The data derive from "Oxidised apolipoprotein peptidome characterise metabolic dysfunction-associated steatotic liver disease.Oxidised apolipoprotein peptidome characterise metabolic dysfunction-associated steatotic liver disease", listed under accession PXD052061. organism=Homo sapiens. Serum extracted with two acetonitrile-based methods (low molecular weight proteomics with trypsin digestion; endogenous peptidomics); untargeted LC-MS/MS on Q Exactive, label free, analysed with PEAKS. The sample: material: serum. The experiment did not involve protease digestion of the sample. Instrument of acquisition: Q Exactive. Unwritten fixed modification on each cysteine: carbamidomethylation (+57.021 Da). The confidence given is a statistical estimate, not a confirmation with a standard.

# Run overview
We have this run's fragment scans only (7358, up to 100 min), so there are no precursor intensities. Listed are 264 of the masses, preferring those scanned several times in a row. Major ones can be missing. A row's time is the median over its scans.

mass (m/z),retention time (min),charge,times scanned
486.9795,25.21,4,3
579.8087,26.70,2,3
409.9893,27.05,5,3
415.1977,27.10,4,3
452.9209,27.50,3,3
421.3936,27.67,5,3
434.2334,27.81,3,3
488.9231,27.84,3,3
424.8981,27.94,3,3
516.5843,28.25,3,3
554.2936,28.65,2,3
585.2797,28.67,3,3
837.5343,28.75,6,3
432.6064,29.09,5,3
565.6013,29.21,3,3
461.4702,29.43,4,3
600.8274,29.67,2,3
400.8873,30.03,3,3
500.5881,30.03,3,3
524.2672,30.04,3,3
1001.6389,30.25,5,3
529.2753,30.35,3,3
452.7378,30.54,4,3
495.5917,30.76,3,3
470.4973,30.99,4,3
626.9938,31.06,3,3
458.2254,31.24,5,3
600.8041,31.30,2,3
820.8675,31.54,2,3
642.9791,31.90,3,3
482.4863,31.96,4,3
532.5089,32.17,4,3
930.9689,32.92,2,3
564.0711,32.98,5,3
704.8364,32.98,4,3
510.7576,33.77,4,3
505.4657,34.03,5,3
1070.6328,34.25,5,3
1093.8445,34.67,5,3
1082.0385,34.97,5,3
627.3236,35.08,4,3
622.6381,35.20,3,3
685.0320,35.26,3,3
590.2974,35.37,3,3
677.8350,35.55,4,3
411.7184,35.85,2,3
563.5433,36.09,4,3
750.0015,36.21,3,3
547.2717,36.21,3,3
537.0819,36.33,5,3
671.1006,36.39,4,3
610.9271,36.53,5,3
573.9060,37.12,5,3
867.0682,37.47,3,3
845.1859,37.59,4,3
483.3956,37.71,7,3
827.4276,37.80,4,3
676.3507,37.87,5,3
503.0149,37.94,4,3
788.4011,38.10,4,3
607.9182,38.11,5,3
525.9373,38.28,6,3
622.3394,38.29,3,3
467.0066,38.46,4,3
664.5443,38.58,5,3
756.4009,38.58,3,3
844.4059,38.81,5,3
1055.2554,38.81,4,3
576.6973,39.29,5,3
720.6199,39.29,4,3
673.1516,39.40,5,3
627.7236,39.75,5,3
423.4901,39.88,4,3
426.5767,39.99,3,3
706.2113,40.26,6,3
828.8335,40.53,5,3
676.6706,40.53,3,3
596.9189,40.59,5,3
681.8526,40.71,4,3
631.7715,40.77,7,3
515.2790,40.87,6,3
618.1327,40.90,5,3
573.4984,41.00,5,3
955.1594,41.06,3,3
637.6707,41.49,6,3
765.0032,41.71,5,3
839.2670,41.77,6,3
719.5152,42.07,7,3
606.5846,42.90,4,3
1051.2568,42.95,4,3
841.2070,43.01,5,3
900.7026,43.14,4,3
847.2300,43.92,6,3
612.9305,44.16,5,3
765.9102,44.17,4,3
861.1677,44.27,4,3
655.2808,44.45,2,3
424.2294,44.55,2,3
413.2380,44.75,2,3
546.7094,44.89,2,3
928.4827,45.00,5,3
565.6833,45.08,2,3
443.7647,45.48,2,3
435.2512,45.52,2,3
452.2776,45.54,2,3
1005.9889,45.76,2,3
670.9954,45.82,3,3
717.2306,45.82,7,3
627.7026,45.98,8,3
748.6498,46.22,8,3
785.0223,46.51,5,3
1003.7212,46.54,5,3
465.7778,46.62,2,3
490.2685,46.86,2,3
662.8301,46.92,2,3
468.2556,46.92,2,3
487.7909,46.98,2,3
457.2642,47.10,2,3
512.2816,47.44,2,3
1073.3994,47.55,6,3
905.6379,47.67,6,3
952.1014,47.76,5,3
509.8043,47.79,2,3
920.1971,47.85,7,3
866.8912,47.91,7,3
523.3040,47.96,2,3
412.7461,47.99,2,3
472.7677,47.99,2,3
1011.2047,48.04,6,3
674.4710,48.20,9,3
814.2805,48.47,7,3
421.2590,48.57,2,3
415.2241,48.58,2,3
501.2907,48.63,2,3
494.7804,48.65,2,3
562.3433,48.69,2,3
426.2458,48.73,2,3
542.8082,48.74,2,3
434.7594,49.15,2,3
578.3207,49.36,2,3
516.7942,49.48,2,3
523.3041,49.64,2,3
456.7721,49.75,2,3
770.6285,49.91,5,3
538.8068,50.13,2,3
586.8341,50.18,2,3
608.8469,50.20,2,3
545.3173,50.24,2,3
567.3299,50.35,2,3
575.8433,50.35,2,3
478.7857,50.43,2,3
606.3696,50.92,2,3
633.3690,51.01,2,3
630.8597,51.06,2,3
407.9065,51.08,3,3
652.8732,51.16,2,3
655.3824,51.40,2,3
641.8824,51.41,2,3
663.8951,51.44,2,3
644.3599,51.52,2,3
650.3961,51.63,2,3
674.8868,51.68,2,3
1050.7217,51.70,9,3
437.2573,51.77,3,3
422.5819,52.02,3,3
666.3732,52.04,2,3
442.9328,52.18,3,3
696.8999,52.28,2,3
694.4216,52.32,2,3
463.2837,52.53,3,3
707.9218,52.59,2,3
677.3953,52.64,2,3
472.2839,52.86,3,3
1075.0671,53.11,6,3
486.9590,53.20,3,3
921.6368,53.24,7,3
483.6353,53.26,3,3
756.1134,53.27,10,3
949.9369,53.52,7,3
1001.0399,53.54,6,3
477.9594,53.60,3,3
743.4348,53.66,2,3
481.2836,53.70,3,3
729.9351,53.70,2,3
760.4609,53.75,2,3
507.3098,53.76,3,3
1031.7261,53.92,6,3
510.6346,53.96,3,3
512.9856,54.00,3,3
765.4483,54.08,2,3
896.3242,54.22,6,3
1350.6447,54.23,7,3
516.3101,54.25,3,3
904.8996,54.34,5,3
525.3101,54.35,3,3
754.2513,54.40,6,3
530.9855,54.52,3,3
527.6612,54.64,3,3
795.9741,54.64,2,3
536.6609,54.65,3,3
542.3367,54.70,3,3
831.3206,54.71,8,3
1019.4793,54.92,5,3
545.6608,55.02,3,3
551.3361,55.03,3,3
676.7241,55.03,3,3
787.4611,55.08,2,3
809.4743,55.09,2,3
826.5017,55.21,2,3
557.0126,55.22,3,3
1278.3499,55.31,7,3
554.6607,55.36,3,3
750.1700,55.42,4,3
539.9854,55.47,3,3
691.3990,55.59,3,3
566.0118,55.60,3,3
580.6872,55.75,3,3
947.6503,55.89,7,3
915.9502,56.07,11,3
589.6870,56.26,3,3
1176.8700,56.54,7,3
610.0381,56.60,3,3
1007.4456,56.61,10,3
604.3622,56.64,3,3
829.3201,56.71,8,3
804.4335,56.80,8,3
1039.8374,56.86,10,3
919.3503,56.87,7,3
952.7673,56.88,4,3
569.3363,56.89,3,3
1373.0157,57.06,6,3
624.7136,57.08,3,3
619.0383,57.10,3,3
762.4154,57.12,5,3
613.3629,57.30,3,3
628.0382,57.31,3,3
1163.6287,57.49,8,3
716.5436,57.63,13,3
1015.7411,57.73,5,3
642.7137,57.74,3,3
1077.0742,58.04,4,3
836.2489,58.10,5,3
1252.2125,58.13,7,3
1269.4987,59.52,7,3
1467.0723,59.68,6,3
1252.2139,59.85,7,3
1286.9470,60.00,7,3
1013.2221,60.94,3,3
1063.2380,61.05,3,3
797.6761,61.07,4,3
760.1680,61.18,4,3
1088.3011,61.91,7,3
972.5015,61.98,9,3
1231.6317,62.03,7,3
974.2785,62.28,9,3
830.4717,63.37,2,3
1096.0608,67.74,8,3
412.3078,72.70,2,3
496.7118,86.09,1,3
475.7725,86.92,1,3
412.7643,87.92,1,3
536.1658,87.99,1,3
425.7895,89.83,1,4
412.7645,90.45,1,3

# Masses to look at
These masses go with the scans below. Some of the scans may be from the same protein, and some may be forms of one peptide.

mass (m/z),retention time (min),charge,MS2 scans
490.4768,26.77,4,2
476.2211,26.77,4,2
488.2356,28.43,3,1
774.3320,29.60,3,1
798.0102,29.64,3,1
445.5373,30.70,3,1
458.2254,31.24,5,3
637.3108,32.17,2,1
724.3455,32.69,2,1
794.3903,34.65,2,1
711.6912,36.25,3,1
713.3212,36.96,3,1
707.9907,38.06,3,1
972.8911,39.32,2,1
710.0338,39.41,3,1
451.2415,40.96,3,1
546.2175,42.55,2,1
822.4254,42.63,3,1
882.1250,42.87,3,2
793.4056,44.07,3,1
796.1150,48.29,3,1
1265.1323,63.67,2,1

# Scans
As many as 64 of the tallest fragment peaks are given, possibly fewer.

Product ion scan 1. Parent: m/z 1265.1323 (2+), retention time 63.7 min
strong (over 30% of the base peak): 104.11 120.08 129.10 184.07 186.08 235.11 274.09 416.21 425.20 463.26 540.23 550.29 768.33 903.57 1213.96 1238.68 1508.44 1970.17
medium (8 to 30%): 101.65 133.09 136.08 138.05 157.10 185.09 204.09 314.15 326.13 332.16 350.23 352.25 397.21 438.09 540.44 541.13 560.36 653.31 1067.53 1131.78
Annotated peaks:
y(4)	463.26
y(5)	550.29
y(11)	1238.68
b(3)	326.13
b(4)	425.20
b(5)	540.23
b(6)	653.31
b(7)	768.33
a(4)	397.21
int(PSF)	332.16
immonium F	120.08
Best hit: (pyro)-QDVVDLDFFTQEPLHLVSPSFL [very likely]

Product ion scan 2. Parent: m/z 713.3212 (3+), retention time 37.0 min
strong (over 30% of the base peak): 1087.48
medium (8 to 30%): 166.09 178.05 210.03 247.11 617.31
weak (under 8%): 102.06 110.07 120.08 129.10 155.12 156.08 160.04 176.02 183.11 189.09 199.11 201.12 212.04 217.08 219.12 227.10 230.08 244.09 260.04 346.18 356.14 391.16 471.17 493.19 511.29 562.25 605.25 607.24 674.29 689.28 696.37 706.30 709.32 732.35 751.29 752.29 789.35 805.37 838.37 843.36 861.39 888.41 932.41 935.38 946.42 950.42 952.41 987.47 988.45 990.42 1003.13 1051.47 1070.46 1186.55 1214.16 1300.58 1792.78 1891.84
Annotated peaks:
y(1)	156.08
y(5)	617.31
y(6)	732.35
y(7)	861.39
y(8)	990.42
y(9)	1087.48
y(10)	1186.55
y(11)	1300.58
y(15)	1792.78
y(16)	1891.84
y(16)^2+	946.42
b(2)	247.11
b(3)	346.18
b(5)	562.25
b(6)	709.32
b(7)	838.37
b(8)	952.41
b(9)	1051.47
y(7)-H2O	843.36
y(9)-NH3	1070.46
b(2)-CH4SO	183.11
b(8)-CH4SO	888.41
b(8)-NH3	935.38
b(9)-CH4SO	987.47
a(2)	219.12
int(TD-CO)	189.09
int(PE-CO)	199.11
int(VT)	201.12
int(TD)	217.08
int(PE)	227.10
int(EN)	244.09
int(PEE)	356.14
int(FEN)	391.16
int(PEED)	471.17
int(TDFE)	493.19
immonium E	102.06
immonium H	110.07
immonium F	120.08
Best hit: VM(ox)VTDFENVPEEDGTRFH [near certain]

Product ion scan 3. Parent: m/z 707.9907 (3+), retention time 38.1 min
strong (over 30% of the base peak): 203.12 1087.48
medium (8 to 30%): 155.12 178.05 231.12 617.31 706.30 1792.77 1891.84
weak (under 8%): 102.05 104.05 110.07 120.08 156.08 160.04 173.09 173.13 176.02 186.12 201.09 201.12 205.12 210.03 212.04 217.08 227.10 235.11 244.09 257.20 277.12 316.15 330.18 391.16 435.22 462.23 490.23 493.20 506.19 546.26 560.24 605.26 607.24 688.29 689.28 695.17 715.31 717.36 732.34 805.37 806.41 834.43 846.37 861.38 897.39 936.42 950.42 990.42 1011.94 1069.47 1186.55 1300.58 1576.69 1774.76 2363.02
Compared with scan 2, the neutral mass is about 15.99 Da lighter. The peaks in common include that scan's y(6), y(7), y(8), y(9), y(10), y(11), y(15) and y(16). Moved by the same mass: scan 2's b(2) to 231.12, b(3) to 330.18, b(5) to 546.26, b(8) to 936.42.
Annotated peaks:
y(1)	156.08
y(5)	617.31
y(6)	732.34
y(7)	861.38
y(8)	990.42
y(9)	1087.48
y(10)	1186.55
y(11)	1300.58
y(12)^2+	715.31
y(13)	1576.69
y(14)^2+	846.37
y(15)	1792.77
y(16)	1891.84
y(17)^2+	1011.94
b(2)	231.12
b(3)	330.18
b(5)	546.26
b(8)	936.42
y(9)-H2O	1069.47
y(12)-H2O^2+	706.30
y(15)-H2O	1774.76
a(2)	203.12
int(VT-CO)	173.13
int(VT)	201.12
int(TD)	217.08
int(PE)	227.10
int(EN)	244.09
int(FE)	277.12
int(VTD)	316.15
int(FEN)	391.16
int(FENV)	490.23
int(TDFE)	493.20
int(DFEN)	506.19
immonium E	102.05
immonium M	104.05
immonium H	110.07
immonium F	120.08
Best hit: VMVTDFENVPEEDGTRFH [near certain]

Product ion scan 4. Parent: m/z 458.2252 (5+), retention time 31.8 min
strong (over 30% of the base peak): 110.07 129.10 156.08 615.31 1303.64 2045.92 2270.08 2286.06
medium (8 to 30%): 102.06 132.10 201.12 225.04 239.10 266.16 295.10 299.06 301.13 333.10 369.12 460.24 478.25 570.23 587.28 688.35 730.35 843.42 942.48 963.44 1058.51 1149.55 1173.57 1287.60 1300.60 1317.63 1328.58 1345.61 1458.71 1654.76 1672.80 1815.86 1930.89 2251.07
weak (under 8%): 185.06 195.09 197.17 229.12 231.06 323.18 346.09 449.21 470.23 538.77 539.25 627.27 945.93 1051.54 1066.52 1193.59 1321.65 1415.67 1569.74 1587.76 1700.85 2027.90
Annotated peaks:
y(1)	156.08
y(4)	478.25
y(5)	615.31
y(6)	730.35
y(7)	843.42
y(8)	942.48
y(11)	1193.59
y(12)	1321.65
y(13)	1458.71
y(14)	1587.76
y(15)	1700.85
y(16)	1815.86
y(17)	1930.89
y(18)	2045.92
b(5)	587.28
b(12)	1345.61
b(12)^3+	449.21
b(15)	1672.80
b(19)^2+	1066.52
y(2)-H2O	266.16
y(4)-H2O	460.24
y(12)-H2O	1303.64
y(14)-H2O	1569.74
y(18)-H2O	2027.90
b(5)-NH3	570.23
b(9)-NH3^2+	539.25
b(12)-NH3	1328.58
b(15)-H2O	1654.76
a(12)	1317.63
int(GH)	195.09
int(LD-CO)	201.12
int(LD)	229.12
int(DD)	231.06
int(GHK)	323.18
int(DDD)	346.09
immonium E	102.06
immonium H	110.07
Best hit: KLDDDLEHQGGHVLDHGHKH [near certain]

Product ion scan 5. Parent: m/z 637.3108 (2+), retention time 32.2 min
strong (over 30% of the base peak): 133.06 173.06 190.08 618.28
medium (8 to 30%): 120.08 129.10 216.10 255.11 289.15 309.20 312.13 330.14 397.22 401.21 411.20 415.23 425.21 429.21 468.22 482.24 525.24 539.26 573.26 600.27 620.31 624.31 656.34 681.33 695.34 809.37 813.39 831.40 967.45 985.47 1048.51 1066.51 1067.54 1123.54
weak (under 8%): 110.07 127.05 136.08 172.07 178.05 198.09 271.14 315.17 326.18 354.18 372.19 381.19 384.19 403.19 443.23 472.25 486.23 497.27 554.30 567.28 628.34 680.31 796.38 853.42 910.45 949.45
Annotated peaks:
y(1)	133.06
y(2)	190.08
y(3)	289.15
y(5)	403.19
y(8)	618.28
y(11)	831.40
b(3)	216.10
b(5)	330.14
b(6)	443.23
b(9)	656.34
b(14)	985.47
y(2)-H2O	172.07
y(2)-NH3	173.06
y(3)-H2O	271.14
y(6)-H2O	486.23
y(8)-H2O	600.27
y(11)-H2O	813.39
b(3)-H2O	198.09
b(4)-H2O	255.11
b(5)-H2O	312.13
b(6)-H2O	425.21
b(7)-H2O	482.24
b(8)-H2O	539.26
b(10)-H2O	695.34
b(12)-H2O	853.42
b(13)-H2O	910.45
b(14)-H2O	967.45
b(15)-H2O	1066.51
b(16)-H2O	1123.54
a(6)	415.23
a(9)	628.34
int(VGGT)	315.17
Best hit: GGTGGIGGVGGTGGVGN [near certain]

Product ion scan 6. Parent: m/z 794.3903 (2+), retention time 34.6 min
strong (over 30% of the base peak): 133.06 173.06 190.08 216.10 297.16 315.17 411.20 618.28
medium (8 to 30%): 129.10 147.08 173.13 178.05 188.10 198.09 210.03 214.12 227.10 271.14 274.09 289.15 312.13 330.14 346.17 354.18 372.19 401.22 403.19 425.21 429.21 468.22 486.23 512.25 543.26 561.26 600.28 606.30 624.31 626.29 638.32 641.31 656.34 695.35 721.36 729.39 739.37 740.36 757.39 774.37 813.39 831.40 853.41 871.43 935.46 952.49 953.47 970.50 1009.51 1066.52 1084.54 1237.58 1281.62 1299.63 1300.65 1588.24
Relative to scan 5, the neutral mass is about 314.16 Da heavier. The peaks in common include that scan's y(1), y(2), y(3), y(5), y(8) and y(11). Moved by the same mass: scan 5's b(6) to 757.39 (b(9) here), b(9) to 970.50 (b(12) here), b(14) to 1299.63 (b(17) here).
Annotated peaks:
y(1)	133.06
y(2)	190.08
y(3)	289.15
y(4)	346.17
y(5)	403.19
y(7)	561.26
y(8)	618.28
y(10)	774.37
y(11)	831.40
b(2)	216.10
b(3)	315.17
b(4)	372.19
b(5)	429.21
b(9)	757.39
b(11)	871.43
b(12)	970.50
b(14)	1084.54
b(17)	1299.63
y(2)-NH3	173.06
y(3)-H2O	271.14
y(6)-H2O	486.23
y(7)-H2O	543.26
y(8)-H2O	600.28
y(11)-H2O	813.39
b(2)-H2O	198.09
b(3)-H2O	297.16
b(4)-H2O	354.18
b(5)-H2O	411.20
b(6)-H2O	512.25
b(8)-H2O	626.29
b(9)-H2O	739.37
b(9)-NH3	740.36
b(11)-H2O	853.41
b(12)-H2O	952.49
b(12)-NH3	953.47
b(13)-H2O	1009.51
b(14)-H2O	1066.52
b(17)-H2O	1281.62
a(2)	188.10
a(5)	401.22
a(9)	729.39
int(VGG)	214.12
Best hit: NTVGGTGGIGGVGGTGGVGN [near certain]

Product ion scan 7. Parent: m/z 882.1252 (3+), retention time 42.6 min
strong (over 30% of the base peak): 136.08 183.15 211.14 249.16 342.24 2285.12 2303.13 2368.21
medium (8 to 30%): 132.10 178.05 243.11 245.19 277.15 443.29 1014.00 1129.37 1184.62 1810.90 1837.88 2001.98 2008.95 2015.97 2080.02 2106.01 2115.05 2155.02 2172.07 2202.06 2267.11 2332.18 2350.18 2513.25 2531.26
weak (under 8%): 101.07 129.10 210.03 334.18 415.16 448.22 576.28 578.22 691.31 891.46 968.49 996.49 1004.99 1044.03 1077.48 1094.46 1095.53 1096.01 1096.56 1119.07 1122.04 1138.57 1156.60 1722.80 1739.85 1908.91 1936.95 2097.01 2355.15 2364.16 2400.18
Annotated peaks:
y(1)	132.10
y(2)	245.19
y(3)	342.24
y(4)	443.29
y(21)	2368.21
y(21)^2+	1184.62
y(22)	2531.26
b(2)	277.15
b(3)	334.18
b(4)	448.22
b(5)	576.28
b(6)	691.31
b(10)	1094.46
b(17)	2015.97
b(18)	2115.05
b(19)	2202.06
b(20)	2303.13
b(21)	2400.18
b(22)	2513.25
y(21)-H2O	2350.18
b(18)-H2O	2097.01
b(20)-H2O	2285.12
a(2)	249.16
int(PL-CO)	183.15
int(PL)	211.14
int(NQ)	243.11
int(GNQD)	415.16
immonium Q	101.07
immonium Y	136.08
Best hit: IYGNQDTSSQLKKFYNQVSTPLL [near certain]

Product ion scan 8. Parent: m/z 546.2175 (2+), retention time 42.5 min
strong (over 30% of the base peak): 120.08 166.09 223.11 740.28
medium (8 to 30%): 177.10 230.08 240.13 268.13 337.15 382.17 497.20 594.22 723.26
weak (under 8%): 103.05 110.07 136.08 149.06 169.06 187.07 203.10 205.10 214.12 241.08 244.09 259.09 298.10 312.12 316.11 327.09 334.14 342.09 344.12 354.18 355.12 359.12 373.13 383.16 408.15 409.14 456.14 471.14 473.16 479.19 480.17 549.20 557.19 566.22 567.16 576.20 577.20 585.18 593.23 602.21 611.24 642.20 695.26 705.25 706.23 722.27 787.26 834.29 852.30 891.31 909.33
Annotated peaks:
y(1)	166.09
y(2)	223.11
b(2)	169.06
b(3)	268.13
b(4)	382.17
b(5)	497.20
b(6)	611.24
b(7)	740.28
y(2)-H2O	205.10
y(3)-H2O	334.14
b(5)-H2O	479.19
b(5)-NH3	480.17
b(6)-H2O	593.23
b(6)-NH3	594.22
b(7)-H2O	722.27
b(7)-NH3	723.26
b(8)-NH3	852.30
b(9)-NH3	909.33
a(3)	240.13
a(4)	354.18
int(EG)	187.07
int(VN)	214.12
int(ND)	230.08
int(EE-H2O)	241.08
int(NE)	244.09
int(EE)	259.09
int(EEG-H2O)	298.10
int(EEG)	316.11
int(NDN)	344.12
int(NEE-H2O)	355.12
int(DNE)	359.12
int(NEE)	373.13
int(NDNE)	473.16
immonium F	120.08
Best hit: (pyro)-QGVNDNEEGF [near certain]

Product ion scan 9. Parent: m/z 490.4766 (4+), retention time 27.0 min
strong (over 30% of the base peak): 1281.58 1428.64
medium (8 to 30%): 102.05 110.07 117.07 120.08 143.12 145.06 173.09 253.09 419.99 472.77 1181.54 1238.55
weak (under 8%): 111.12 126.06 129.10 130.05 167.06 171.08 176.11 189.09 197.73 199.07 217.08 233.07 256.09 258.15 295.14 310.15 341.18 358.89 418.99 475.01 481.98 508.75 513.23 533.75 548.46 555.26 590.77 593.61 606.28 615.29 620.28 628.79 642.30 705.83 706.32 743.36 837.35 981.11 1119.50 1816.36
Annotated peaks:
y(2)	173.09
y(3)	310.15
y(8)	837.35
y(10)^2+	533.75
y(11)^2+	590.77
y(12)	1281.58
y(13)	1428.64
b(2)	145.06
y(13)-H2O^2+	705.83
y(13)-NH3^2+	706.32
b(3)-H2O	256.09
b(6)-H2O	513.23
a(2)	117.07
int(SE-CO)	189.09
int(SE-H2O)	199.07
int(SE)	217.08
int(KE)	258.15
immonium H	110.07
immonium F	120.08
Best hit: GSESGIFTNTKESSSHHPG [very likely]

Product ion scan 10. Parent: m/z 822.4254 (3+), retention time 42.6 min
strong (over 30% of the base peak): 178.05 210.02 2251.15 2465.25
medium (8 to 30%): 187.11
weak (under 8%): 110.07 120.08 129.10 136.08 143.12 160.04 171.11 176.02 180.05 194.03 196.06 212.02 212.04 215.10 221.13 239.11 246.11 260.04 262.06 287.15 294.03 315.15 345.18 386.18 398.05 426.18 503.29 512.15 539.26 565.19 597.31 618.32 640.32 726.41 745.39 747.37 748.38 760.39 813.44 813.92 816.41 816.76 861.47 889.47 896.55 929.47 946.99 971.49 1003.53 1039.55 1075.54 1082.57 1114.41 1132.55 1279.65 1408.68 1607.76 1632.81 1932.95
Annotated peaks:
y(4)	503.29
y(5)	618.32
y(6)	747.37
y(9)	1075.54
y(10)	1132.55
y(11)	1279.65
y(11)^2+	640.32
y(12)	1408.68
y(15)^2+	889.47
y(16)^2+	946.99
y(17)^2+	1003.53
y(19)^2+	1082.57
y(20)	2251.15
b(2)	215.10
b(8)	816.41
y(14)-NH3	1632.81
a(2)	187.11
precursor-NH3^3+	816.76
precursor	2465.25
int(SSA)	246.11
int(VSSA)	345.18
immonium F	120.08
Best hit: DVSSALDKLKEFGNTLEDKARE [near certain]

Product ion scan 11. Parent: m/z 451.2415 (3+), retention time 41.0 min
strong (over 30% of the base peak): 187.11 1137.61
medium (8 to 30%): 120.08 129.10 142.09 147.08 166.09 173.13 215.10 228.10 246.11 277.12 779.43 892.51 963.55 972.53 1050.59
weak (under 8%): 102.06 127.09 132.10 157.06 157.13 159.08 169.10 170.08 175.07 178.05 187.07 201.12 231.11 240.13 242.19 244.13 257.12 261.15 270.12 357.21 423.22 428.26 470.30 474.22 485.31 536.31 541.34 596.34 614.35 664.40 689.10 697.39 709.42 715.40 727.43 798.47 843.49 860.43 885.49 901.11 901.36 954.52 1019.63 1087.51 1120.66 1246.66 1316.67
Annotated peaks:
y(1)	166.09
y(3)	423.22
y(4)	536.31
y(5)	664.40
y(6)	779.43
y(7)	892.51
y(8)	963.55
y(9)	1050.59
y(10)	1137.61
b(2)	215.10
y(2)-H2O	277.12
a(2)	187.11
int(SS-CO)	147.08
int(SS-H2O)	157.06
int(SA)	159.08
int(SS)	175.07
int(SSA-H2O)	228.10
int(KL)	242.19
int(DK)	244.13
int(SSA)	246.11
int(LDK)	357.21
int(LDKL)	470.30
int(DKLK)	485.31
immonium E	102.06
immonium F	120.08
Best hit: DVSSALDKLKEF [near certain]

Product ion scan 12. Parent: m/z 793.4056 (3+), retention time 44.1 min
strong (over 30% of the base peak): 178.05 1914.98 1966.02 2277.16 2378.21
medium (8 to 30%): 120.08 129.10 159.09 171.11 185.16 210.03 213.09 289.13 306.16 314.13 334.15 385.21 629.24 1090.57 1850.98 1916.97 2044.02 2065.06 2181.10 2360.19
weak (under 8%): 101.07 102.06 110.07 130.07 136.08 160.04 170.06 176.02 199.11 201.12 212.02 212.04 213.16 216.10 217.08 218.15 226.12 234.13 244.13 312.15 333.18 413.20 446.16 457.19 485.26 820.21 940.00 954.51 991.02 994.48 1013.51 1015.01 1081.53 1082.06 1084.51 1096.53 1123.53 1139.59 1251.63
Annotated peaks:
y(2)	218.15
y(3)	333.18
y(9)	994.48
y(10)	1123.53
y(11)	1251.63
y(17)^2+	940.00
y(18)	1966.02
y(19)	2065.06
y(20)^2+	1090.57
y(21)	2277.16
b(2)	199.11
b(3)	314.13
b(4)	413.20
b(18)	1916.97
y(2)-NH3	201.12
y(20)-H2O^2+	1081.53
y(20)-NH3^2+	1082.06
b(19)-NH3^2+	1015.01
a(2)	171.11
a(4)	385.21
precursor	2378.21
int(PDV)	312.15
immonium E	102.06
immonium F	120.08
Best hit: TPDVSSALDKLKEFGNTLEDKA [near certain]

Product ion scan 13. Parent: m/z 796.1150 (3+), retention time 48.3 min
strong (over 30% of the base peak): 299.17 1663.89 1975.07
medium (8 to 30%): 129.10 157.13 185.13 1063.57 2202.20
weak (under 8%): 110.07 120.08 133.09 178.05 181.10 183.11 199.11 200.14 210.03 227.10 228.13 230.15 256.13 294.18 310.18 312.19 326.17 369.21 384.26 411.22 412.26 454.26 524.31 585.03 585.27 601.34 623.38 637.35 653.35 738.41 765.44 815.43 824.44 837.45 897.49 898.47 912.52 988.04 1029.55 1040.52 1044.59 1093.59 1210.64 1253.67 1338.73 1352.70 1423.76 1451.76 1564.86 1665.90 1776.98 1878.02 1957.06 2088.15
Annotated peaks:
y(2)	310.18
y(3)	411.22
y(4)	524.31
y(5)	623.38
y(5)^2+	312.19
y(6)	738.41
y(9)	1063.57
y(10)	1210.64
y(11)	1338.73
y(14)	1663.89
y(15)	1776.98
y(16)	1878.02
y(17)	1975.07
y(17)^2+	988.04
y(18)	2088.15
y(18)^2+	1044.59
y(19)	2202.20
b(2)	185.13
b(3)	299.17
b(4)	412.26
y(17)-H2O	1957.06
a(2)	157.13
a(4)	384.26
int(PT-H2O)	181.10
int(PT)	199.11
int(LN-CO)	200.14
int(PE)	227.10
int(LN)	228.13
int(TK)	230.15
int(PEV)	326.17
int(PEVK)	454.26
int(PEVKF)	601.34
int(PTLPEV)	637.35
int(PEVDVL)	653.35
immonium F	120.08
Best hit: ALNLPTLPEVKFPEVDVLTKY [near certain]

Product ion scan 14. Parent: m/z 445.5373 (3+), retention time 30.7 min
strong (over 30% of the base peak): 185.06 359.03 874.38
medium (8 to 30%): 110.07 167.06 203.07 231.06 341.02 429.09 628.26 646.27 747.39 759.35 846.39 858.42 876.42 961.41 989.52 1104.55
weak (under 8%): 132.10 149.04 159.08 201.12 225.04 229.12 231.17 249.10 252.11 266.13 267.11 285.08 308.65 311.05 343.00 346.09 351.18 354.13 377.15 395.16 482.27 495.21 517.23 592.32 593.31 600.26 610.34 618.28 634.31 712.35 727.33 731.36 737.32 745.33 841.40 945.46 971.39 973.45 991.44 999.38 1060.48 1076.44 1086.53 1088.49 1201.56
Annotated peaks:
y(1)	132.10
y(2)	231.17
y(5)	482.27
y(6)	610.34
y(7)	747.39
y(8)	876.42
y(9)	989.52
y(10)	1104.55
b(2)	231.06
b(3)	346.09
y(6)-NH3	593.31
y(8)-H2O	858.42
y(10)-H2O	1086.53
y(11)-H2O	1201.56
a(2)	203.07
int(GGH)	252.11
int(GGHV)	351.18
immonium H	110.07
Best hit: DDDLEHQGGHVL [near certain]

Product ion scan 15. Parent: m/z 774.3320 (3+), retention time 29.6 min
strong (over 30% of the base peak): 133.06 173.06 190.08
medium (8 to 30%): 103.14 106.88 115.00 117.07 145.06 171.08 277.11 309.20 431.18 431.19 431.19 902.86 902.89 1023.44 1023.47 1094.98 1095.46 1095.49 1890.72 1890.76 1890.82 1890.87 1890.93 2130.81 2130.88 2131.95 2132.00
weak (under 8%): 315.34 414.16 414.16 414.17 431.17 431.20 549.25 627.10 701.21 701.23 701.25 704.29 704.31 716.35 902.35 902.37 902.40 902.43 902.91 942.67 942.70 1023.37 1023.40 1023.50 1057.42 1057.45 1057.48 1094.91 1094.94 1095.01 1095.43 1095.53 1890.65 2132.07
Annotated peaks:
y(1)	133.06
y(2)	190.08
y(3)	277.11
y(5)	431.19
b(2)	145.06
b(7)	704.31
b(10)	1057.42
b(17)^2+	902.40
b(18)	1890.82
b(21)	2131.95
b(22)^2+	1094.98
y(2)-NH3	173.06
y(5)-NH3	414.16
b(21)-H2O^2+	1057.45
a(2)	117.07
Best hit: SGSTGQWHSESGSFRPDSPGSGN [very likely]

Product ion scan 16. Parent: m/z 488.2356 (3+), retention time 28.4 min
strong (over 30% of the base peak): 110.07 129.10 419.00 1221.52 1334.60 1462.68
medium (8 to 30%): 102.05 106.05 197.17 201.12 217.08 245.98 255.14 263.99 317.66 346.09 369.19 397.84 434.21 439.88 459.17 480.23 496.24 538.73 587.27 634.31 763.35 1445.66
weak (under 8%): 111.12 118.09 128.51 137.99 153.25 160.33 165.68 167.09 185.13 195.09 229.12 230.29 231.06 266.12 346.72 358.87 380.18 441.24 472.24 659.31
Against scan 4, the neutral mass is about 824.40 Da lighter. Recurring here: scan 4's b(5). Moved by the same mass: that scan's y(11) to 369.19 (y(4) here), y(13) to 634.31 (y(6) here), y(14) to 763.35 (y(7) here), y(18) to 1221.52 (y(11) here).
Annotated peaks:
y(1)	118.09
y(2)	255.14
y(4)	369.19
y(6)	634.31
y(6)^2+	317.66
y(7)	763.35
y(9)^2+	496.24
y(11)	1221.52
y(12)	1334.60
b(4)	472.24
b(5)	587.27
y(5)-NH3	480.23
int(DDD)	346.09
int(LDDD)	459.17
immonium E	102.05
immonium H	110.07
Best hit: KLDDDLEHQGGHV [near certain]

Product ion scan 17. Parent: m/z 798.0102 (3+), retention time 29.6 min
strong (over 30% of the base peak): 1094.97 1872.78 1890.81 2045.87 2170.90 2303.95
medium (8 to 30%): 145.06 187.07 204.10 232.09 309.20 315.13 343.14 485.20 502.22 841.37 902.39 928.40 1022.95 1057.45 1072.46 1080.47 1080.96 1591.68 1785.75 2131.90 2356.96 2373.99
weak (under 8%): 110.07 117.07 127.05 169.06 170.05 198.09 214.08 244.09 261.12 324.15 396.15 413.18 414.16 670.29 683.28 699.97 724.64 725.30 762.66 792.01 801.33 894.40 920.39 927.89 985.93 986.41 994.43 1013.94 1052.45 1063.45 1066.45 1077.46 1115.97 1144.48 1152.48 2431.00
Against scan 15, this peptide measures about 71.03 Da heavier. The peaks in common include scan 15's b(2), b(17)^2+, b(18) and b(22)^2+. Shifted by that mass: that scan's y(1) to 204.10 (y(2) here), y(2) to 261.12 (y(3) here), y(5) to 502.22 (y(6) here).
Annotated peaks:
y(2)	204.10
y(3)	261.12
y(6)	502.22
y(9)	801.33
y(21)^2+	1080.96
b(2)	145.06
b(3)	232.09
b(8)	841.37
b(9)	928.40
b(10)	1057.45
b(11)	1144.48
b(15)	1591.68
b(17)^2+	902.39
b(18)	1890.81
b(19)^2+	994.43
b(20)^2+	1022.95
b(21)	2131.90
b(21)^2+	1066.45
b(22)^2+	1094.97
y(2)-NH3	187.07
y(3)-NH3	244.09
y(6)-NH3	485.20
y(21)-NH3^2+	1072.46
y(22)-NH3^2+	1115.97
b(2)-H2O	127.05
b(3)-H2O	214.08
b(4)-H2O	315.13
b(17)-H2O	1785.75
b(18)-H2O	1872.78
b(19)-NH3^2+	985.93
b(20)-H2O^2+	1013.94
b(22)-H2O	2170.90
a(2)	117.07
precursor-H2O^3+	792.01
int(WH)	324.15
immonium H	110.07
Best hit: SGSTGQWHSESGSFRPDSPGSGNA [near certain]

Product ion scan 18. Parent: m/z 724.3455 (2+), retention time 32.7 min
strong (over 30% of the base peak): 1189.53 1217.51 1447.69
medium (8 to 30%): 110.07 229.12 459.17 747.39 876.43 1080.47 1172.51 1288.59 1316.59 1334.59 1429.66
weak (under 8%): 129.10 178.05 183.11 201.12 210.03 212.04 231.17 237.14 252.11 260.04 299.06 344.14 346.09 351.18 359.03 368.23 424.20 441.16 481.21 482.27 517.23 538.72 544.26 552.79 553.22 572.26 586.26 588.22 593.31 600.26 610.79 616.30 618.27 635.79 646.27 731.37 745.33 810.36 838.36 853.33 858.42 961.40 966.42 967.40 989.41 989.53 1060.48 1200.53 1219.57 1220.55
Against scan 14, this peptide measures about 113.09 Da heavier. The peaks in common include that scan's y(2), y(5), y(7), y(8) and y(9). Moved by the same mass: scan 14's b(2) to 344.14 (b(3) here), b(3) to 459.17 (b(4) here).
Annotated peaks:
y(2)	231.17
y(3)	368.23
y(5)	482.27
y(7)	747.39
y(8)	876.43
y(9)	989.53
y(11)	1219.57
y(12)	1334.59
b(2)	229.12
b(3)	344.14
b(4)	459.17
b(5)	572.26
b(7)	838.36
b(8)	966.42
b(10)	1080.47
b(11)	1217.51
b(12)	1316.59
y(6)-NH3	593.31
y(8)-H2O	858.42
y(10)-NH3^2+	544.26
b(4)-H2O	441.16
b(11)-H2O^2+	600.26
a(2)	201.12
a(7)	810.36
a(11)	1189.53
a(12)	1288.59
precursor	1447.69
int(HV)	237.14
int(GGH)	252.11
int(DDD)	346.09
int(GGHV)	351.18
immonium H	110.07
Best hit: LDDDLEHQGGHVL [near certain]

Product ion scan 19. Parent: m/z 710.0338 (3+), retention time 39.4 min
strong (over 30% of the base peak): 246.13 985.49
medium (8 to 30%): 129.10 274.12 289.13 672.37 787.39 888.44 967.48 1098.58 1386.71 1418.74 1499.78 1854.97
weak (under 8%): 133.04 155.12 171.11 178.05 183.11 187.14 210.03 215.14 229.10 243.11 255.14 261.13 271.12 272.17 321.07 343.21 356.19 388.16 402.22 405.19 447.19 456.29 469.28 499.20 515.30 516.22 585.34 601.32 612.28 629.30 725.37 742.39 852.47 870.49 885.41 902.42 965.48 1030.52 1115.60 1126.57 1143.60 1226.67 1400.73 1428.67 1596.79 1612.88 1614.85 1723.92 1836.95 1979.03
Annotated peaks:
y(2)	272.17
y(3)	343.21
y(4)	456.29
y(5)	585.34
y(6)	672.37
y(7)	787.39
y(8)	888.44
y(9)	985.49
y(10)	1098.58
y(11)	1226.67
y(12)	1386.71
y(13)	1499.78
y(14)	1612.88
y(16)	1854.97
b(2)	274.12
b(3)	388.16
b(4)	516.22
b(5)	629.30
b(6)	742.39
b(7)	902.42
b(8)	1030.52
b(9)	1143.60
y(2)-NH3	255.14
y(9)-H2O	967.48
y(15)-NH3	1723.92
y(16)-H2O	1836.95
b(4)-NH3	499.20
b(5)-NH3	612.28
b(6)-NH3	725.37
b(9)-NH3	1126.57
a(1)	133.04
a(2)	246.13
a(5)	601.32
a(9)	1115.60
int(NQ)	243.11
int(CK)	289.13
int(INQ)	356.19
int(LCK)	402.22
int(INQL)	469.28
int(LLCK)	515.30
Best hit: CINQLLCKLPTDSELAPR [near certain]

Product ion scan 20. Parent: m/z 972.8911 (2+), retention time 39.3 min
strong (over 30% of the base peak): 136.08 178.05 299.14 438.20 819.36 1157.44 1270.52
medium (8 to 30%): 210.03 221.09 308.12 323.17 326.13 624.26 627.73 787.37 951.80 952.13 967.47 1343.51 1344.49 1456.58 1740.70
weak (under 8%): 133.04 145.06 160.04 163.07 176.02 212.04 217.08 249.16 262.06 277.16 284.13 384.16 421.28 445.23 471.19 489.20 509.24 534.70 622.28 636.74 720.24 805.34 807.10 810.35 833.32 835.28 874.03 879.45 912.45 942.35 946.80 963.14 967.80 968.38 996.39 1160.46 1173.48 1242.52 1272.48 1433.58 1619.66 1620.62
Annotated peaks:
y(2)	163.07
y(3)	326.13
y(4)	489.20
b(3)	284.13
b(5)	509.24
b(6)	624.26
b(9)	968.38
b(12)	1272.48
b(13)	1343.51
b(14)	1456.58
b(15)	1619.66
y(2)-H2O	145.06
y(3)-H2O	308.12
y(4)-H2O	471.19
y(16)-H2O	1740.70
int(PPQ)	323.17
int(YYG)	384.16
int(PPQD)	438.20
immonium C(cam)	133.04
immonium Y	136.08
Best hit: DAPPQDPSCCSGALYYGS [near certain]

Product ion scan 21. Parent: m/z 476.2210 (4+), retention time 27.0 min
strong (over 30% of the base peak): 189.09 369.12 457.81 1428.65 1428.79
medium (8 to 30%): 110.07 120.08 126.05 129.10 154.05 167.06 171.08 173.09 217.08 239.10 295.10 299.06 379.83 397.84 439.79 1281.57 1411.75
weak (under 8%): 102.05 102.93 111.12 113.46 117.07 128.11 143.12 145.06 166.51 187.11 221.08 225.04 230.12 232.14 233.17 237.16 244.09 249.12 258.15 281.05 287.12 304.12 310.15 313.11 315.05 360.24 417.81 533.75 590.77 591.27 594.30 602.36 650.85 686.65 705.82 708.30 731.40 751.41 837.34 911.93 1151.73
Against scan 9, this peptide measures about 57.02 Da lighter. Shared peaks include scan 9's y(2), y(3), y(8), y(10)^2+, y(11)^2+ and y(13).
Annotated peaks:
y(2)	173.09
y(3)	310.15
y(7)	708.30
y(8)	837.34
y(10)^2+	533.75
y(11)^2+	590.77
y(13)	1428.65
b(2)	217.08
b(3)	304.12
b(12)	1281.57
y(13)-H2O^2+	705.82
a(2)	189.09
int(SGI)	258.15
immonium E	102.05
immonium H	110.07
immonium F	120.08
Best hit: SESGIFTNTKESSSHHPG [near certain]

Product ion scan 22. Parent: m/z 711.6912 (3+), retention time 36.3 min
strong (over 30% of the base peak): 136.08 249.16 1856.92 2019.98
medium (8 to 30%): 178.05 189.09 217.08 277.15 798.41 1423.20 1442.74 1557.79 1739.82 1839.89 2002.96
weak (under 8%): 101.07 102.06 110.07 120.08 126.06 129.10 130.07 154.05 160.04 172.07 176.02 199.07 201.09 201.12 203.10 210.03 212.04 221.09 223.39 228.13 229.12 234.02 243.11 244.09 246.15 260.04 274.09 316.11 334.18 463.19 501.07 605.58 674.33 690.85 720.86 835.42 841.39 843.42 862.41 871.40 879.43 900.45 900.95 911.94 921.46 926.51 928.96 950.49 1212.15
Relative to scan 7, this peptide measures about 511.30 Da lighter. The peaks in common include scan 7's b(2) and b(3). Shifted by that mass, divided by the ion's charge: that scan's y(21) to 1856.92 (y(16) here), y(21)^2+ to 928.96 (y(16)^2+ here), y(22) to 2019.98 (y(17) here).
Annotated peaks:
y(2)	246.15
y(6)	798.41
y(7)	926.51
y(12)	1442.74
y(13)	1557.79
y(14)^2+	843.42
y(15)^2+	900.45
y(16)	1856.92
y(16)^2+	928.96
y(17)	2019.98
b(2)	277.15
b(3)	334.18
y(2)-H2O	228.13
y(2)-NH3	229.12
y(16)-NH3	1839.89
y(17)-NH3	2002.96
a(2)	249.16
int(GN)	172.07
int(TS)	189.09
int(DT-H2O)	199.07
int(DT)	217.08
int(YG)	221.09
int(NQ)	243.11
int(QD)	244.09
immonium Q	101.07
immonium F	120.08
immonium Y	136.08
Best hit: IYGNQDTSSQLKKFYNQV [near certain]

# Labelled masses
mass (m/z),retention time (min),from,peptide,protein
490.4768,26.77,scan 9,GSESGIFTNTKESSSHHPG,FGA
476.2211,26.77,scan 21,SESGIFTNTKESSSHHPG,FGA
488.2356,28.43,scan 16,KLDDDLEHQGGHV,KNG1
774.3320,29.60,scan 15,SGSTGQWHSESGSFRPDSPGSGN,FGA
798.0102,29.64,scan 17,SGSTGQWHSESGSFRPDSPGSGNA,FGA
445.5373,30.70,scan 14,DDDLEHQGGHVL,KNG1
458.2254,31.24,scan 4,KLDDDLEHQGGHVLDHGHKH,KNG1
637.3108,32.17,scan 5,GGTGGIGGVGGTGGVGN,MMRN1
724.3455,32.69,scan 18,LDDDLEHQGGHVL,KNG1
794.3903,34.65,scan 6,NTVGGTGGIGGVGGTGGVGN,MMRN1
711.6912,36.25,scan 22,IYGNQDTSSQLKKFYNQV,ITIH2
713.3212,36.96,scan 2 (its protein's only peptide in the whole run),VM(ox)VTDFENVPEEDGTRFH,PCSK9 (rests on one peptide)
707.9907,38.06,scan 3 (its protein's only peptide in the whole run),VMVTDFENVPEEDGTRFH,PCSK9 (rests on one peptide)
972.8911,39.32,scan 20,DAPPQDPSCCSGALYYGS,ITIH2
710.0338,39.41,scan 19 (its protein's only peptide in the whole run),CINQLLCKLPTDSELAPR,SELENOP (rests on one peptide)
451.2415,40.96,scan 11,DVSSALDKLKEF,APOC1
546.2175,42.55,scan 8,(pyro)-QGVNDNEEGF,FGB
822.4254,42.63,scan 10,DVSSALDKLKEFGNTLEDKARE,APOC1
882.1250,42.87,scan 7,IYGNQDTSSQLKKFYNQVSTPLL,ITIH2
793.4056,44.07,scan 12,TPDVSSALDKLKEFGNTLEDKA,APOC1
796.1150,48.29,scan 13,ALNLPTLPEVKFPEVDVLTKY,APOB
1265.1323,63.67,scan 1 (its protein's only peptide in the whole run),(pyro)-QDVVDLDFFTQEPLHLVSPSFL,HPSE (rests on one peptide)

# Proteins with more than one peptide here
- Scans 4, 14, 16 and 18: 4 peptides of Kininogen-1 (KNG1, P01042). These scans cover residues 478-497 of its 644 residues.
- Scans 5 and 6: 2 peptides of Multimerin-1 (MMRN1, Q13201). These scans cover residues 157-176 of its 1228 residues.
- Scans 7, 20 and 22: 3 peptides of Inter-alpha-trypsin inhibitor heavy chain H2 (ITIH2, P19823). These scans cover residues 476-498 and 642-659 of its 946 residues.
- Scans 9, 15, 17 and 21: 4 peptides of Fibrinogen alpha chain (FGA, P02671). These scans cover residues 380-403 and 548-566 of its 866 residues.
- Scans 10, 11 and 12: 3 peptides of Apolipoprotein C-I (APOC1, P02654). These scans cover residues 27-50 of its 83 residues.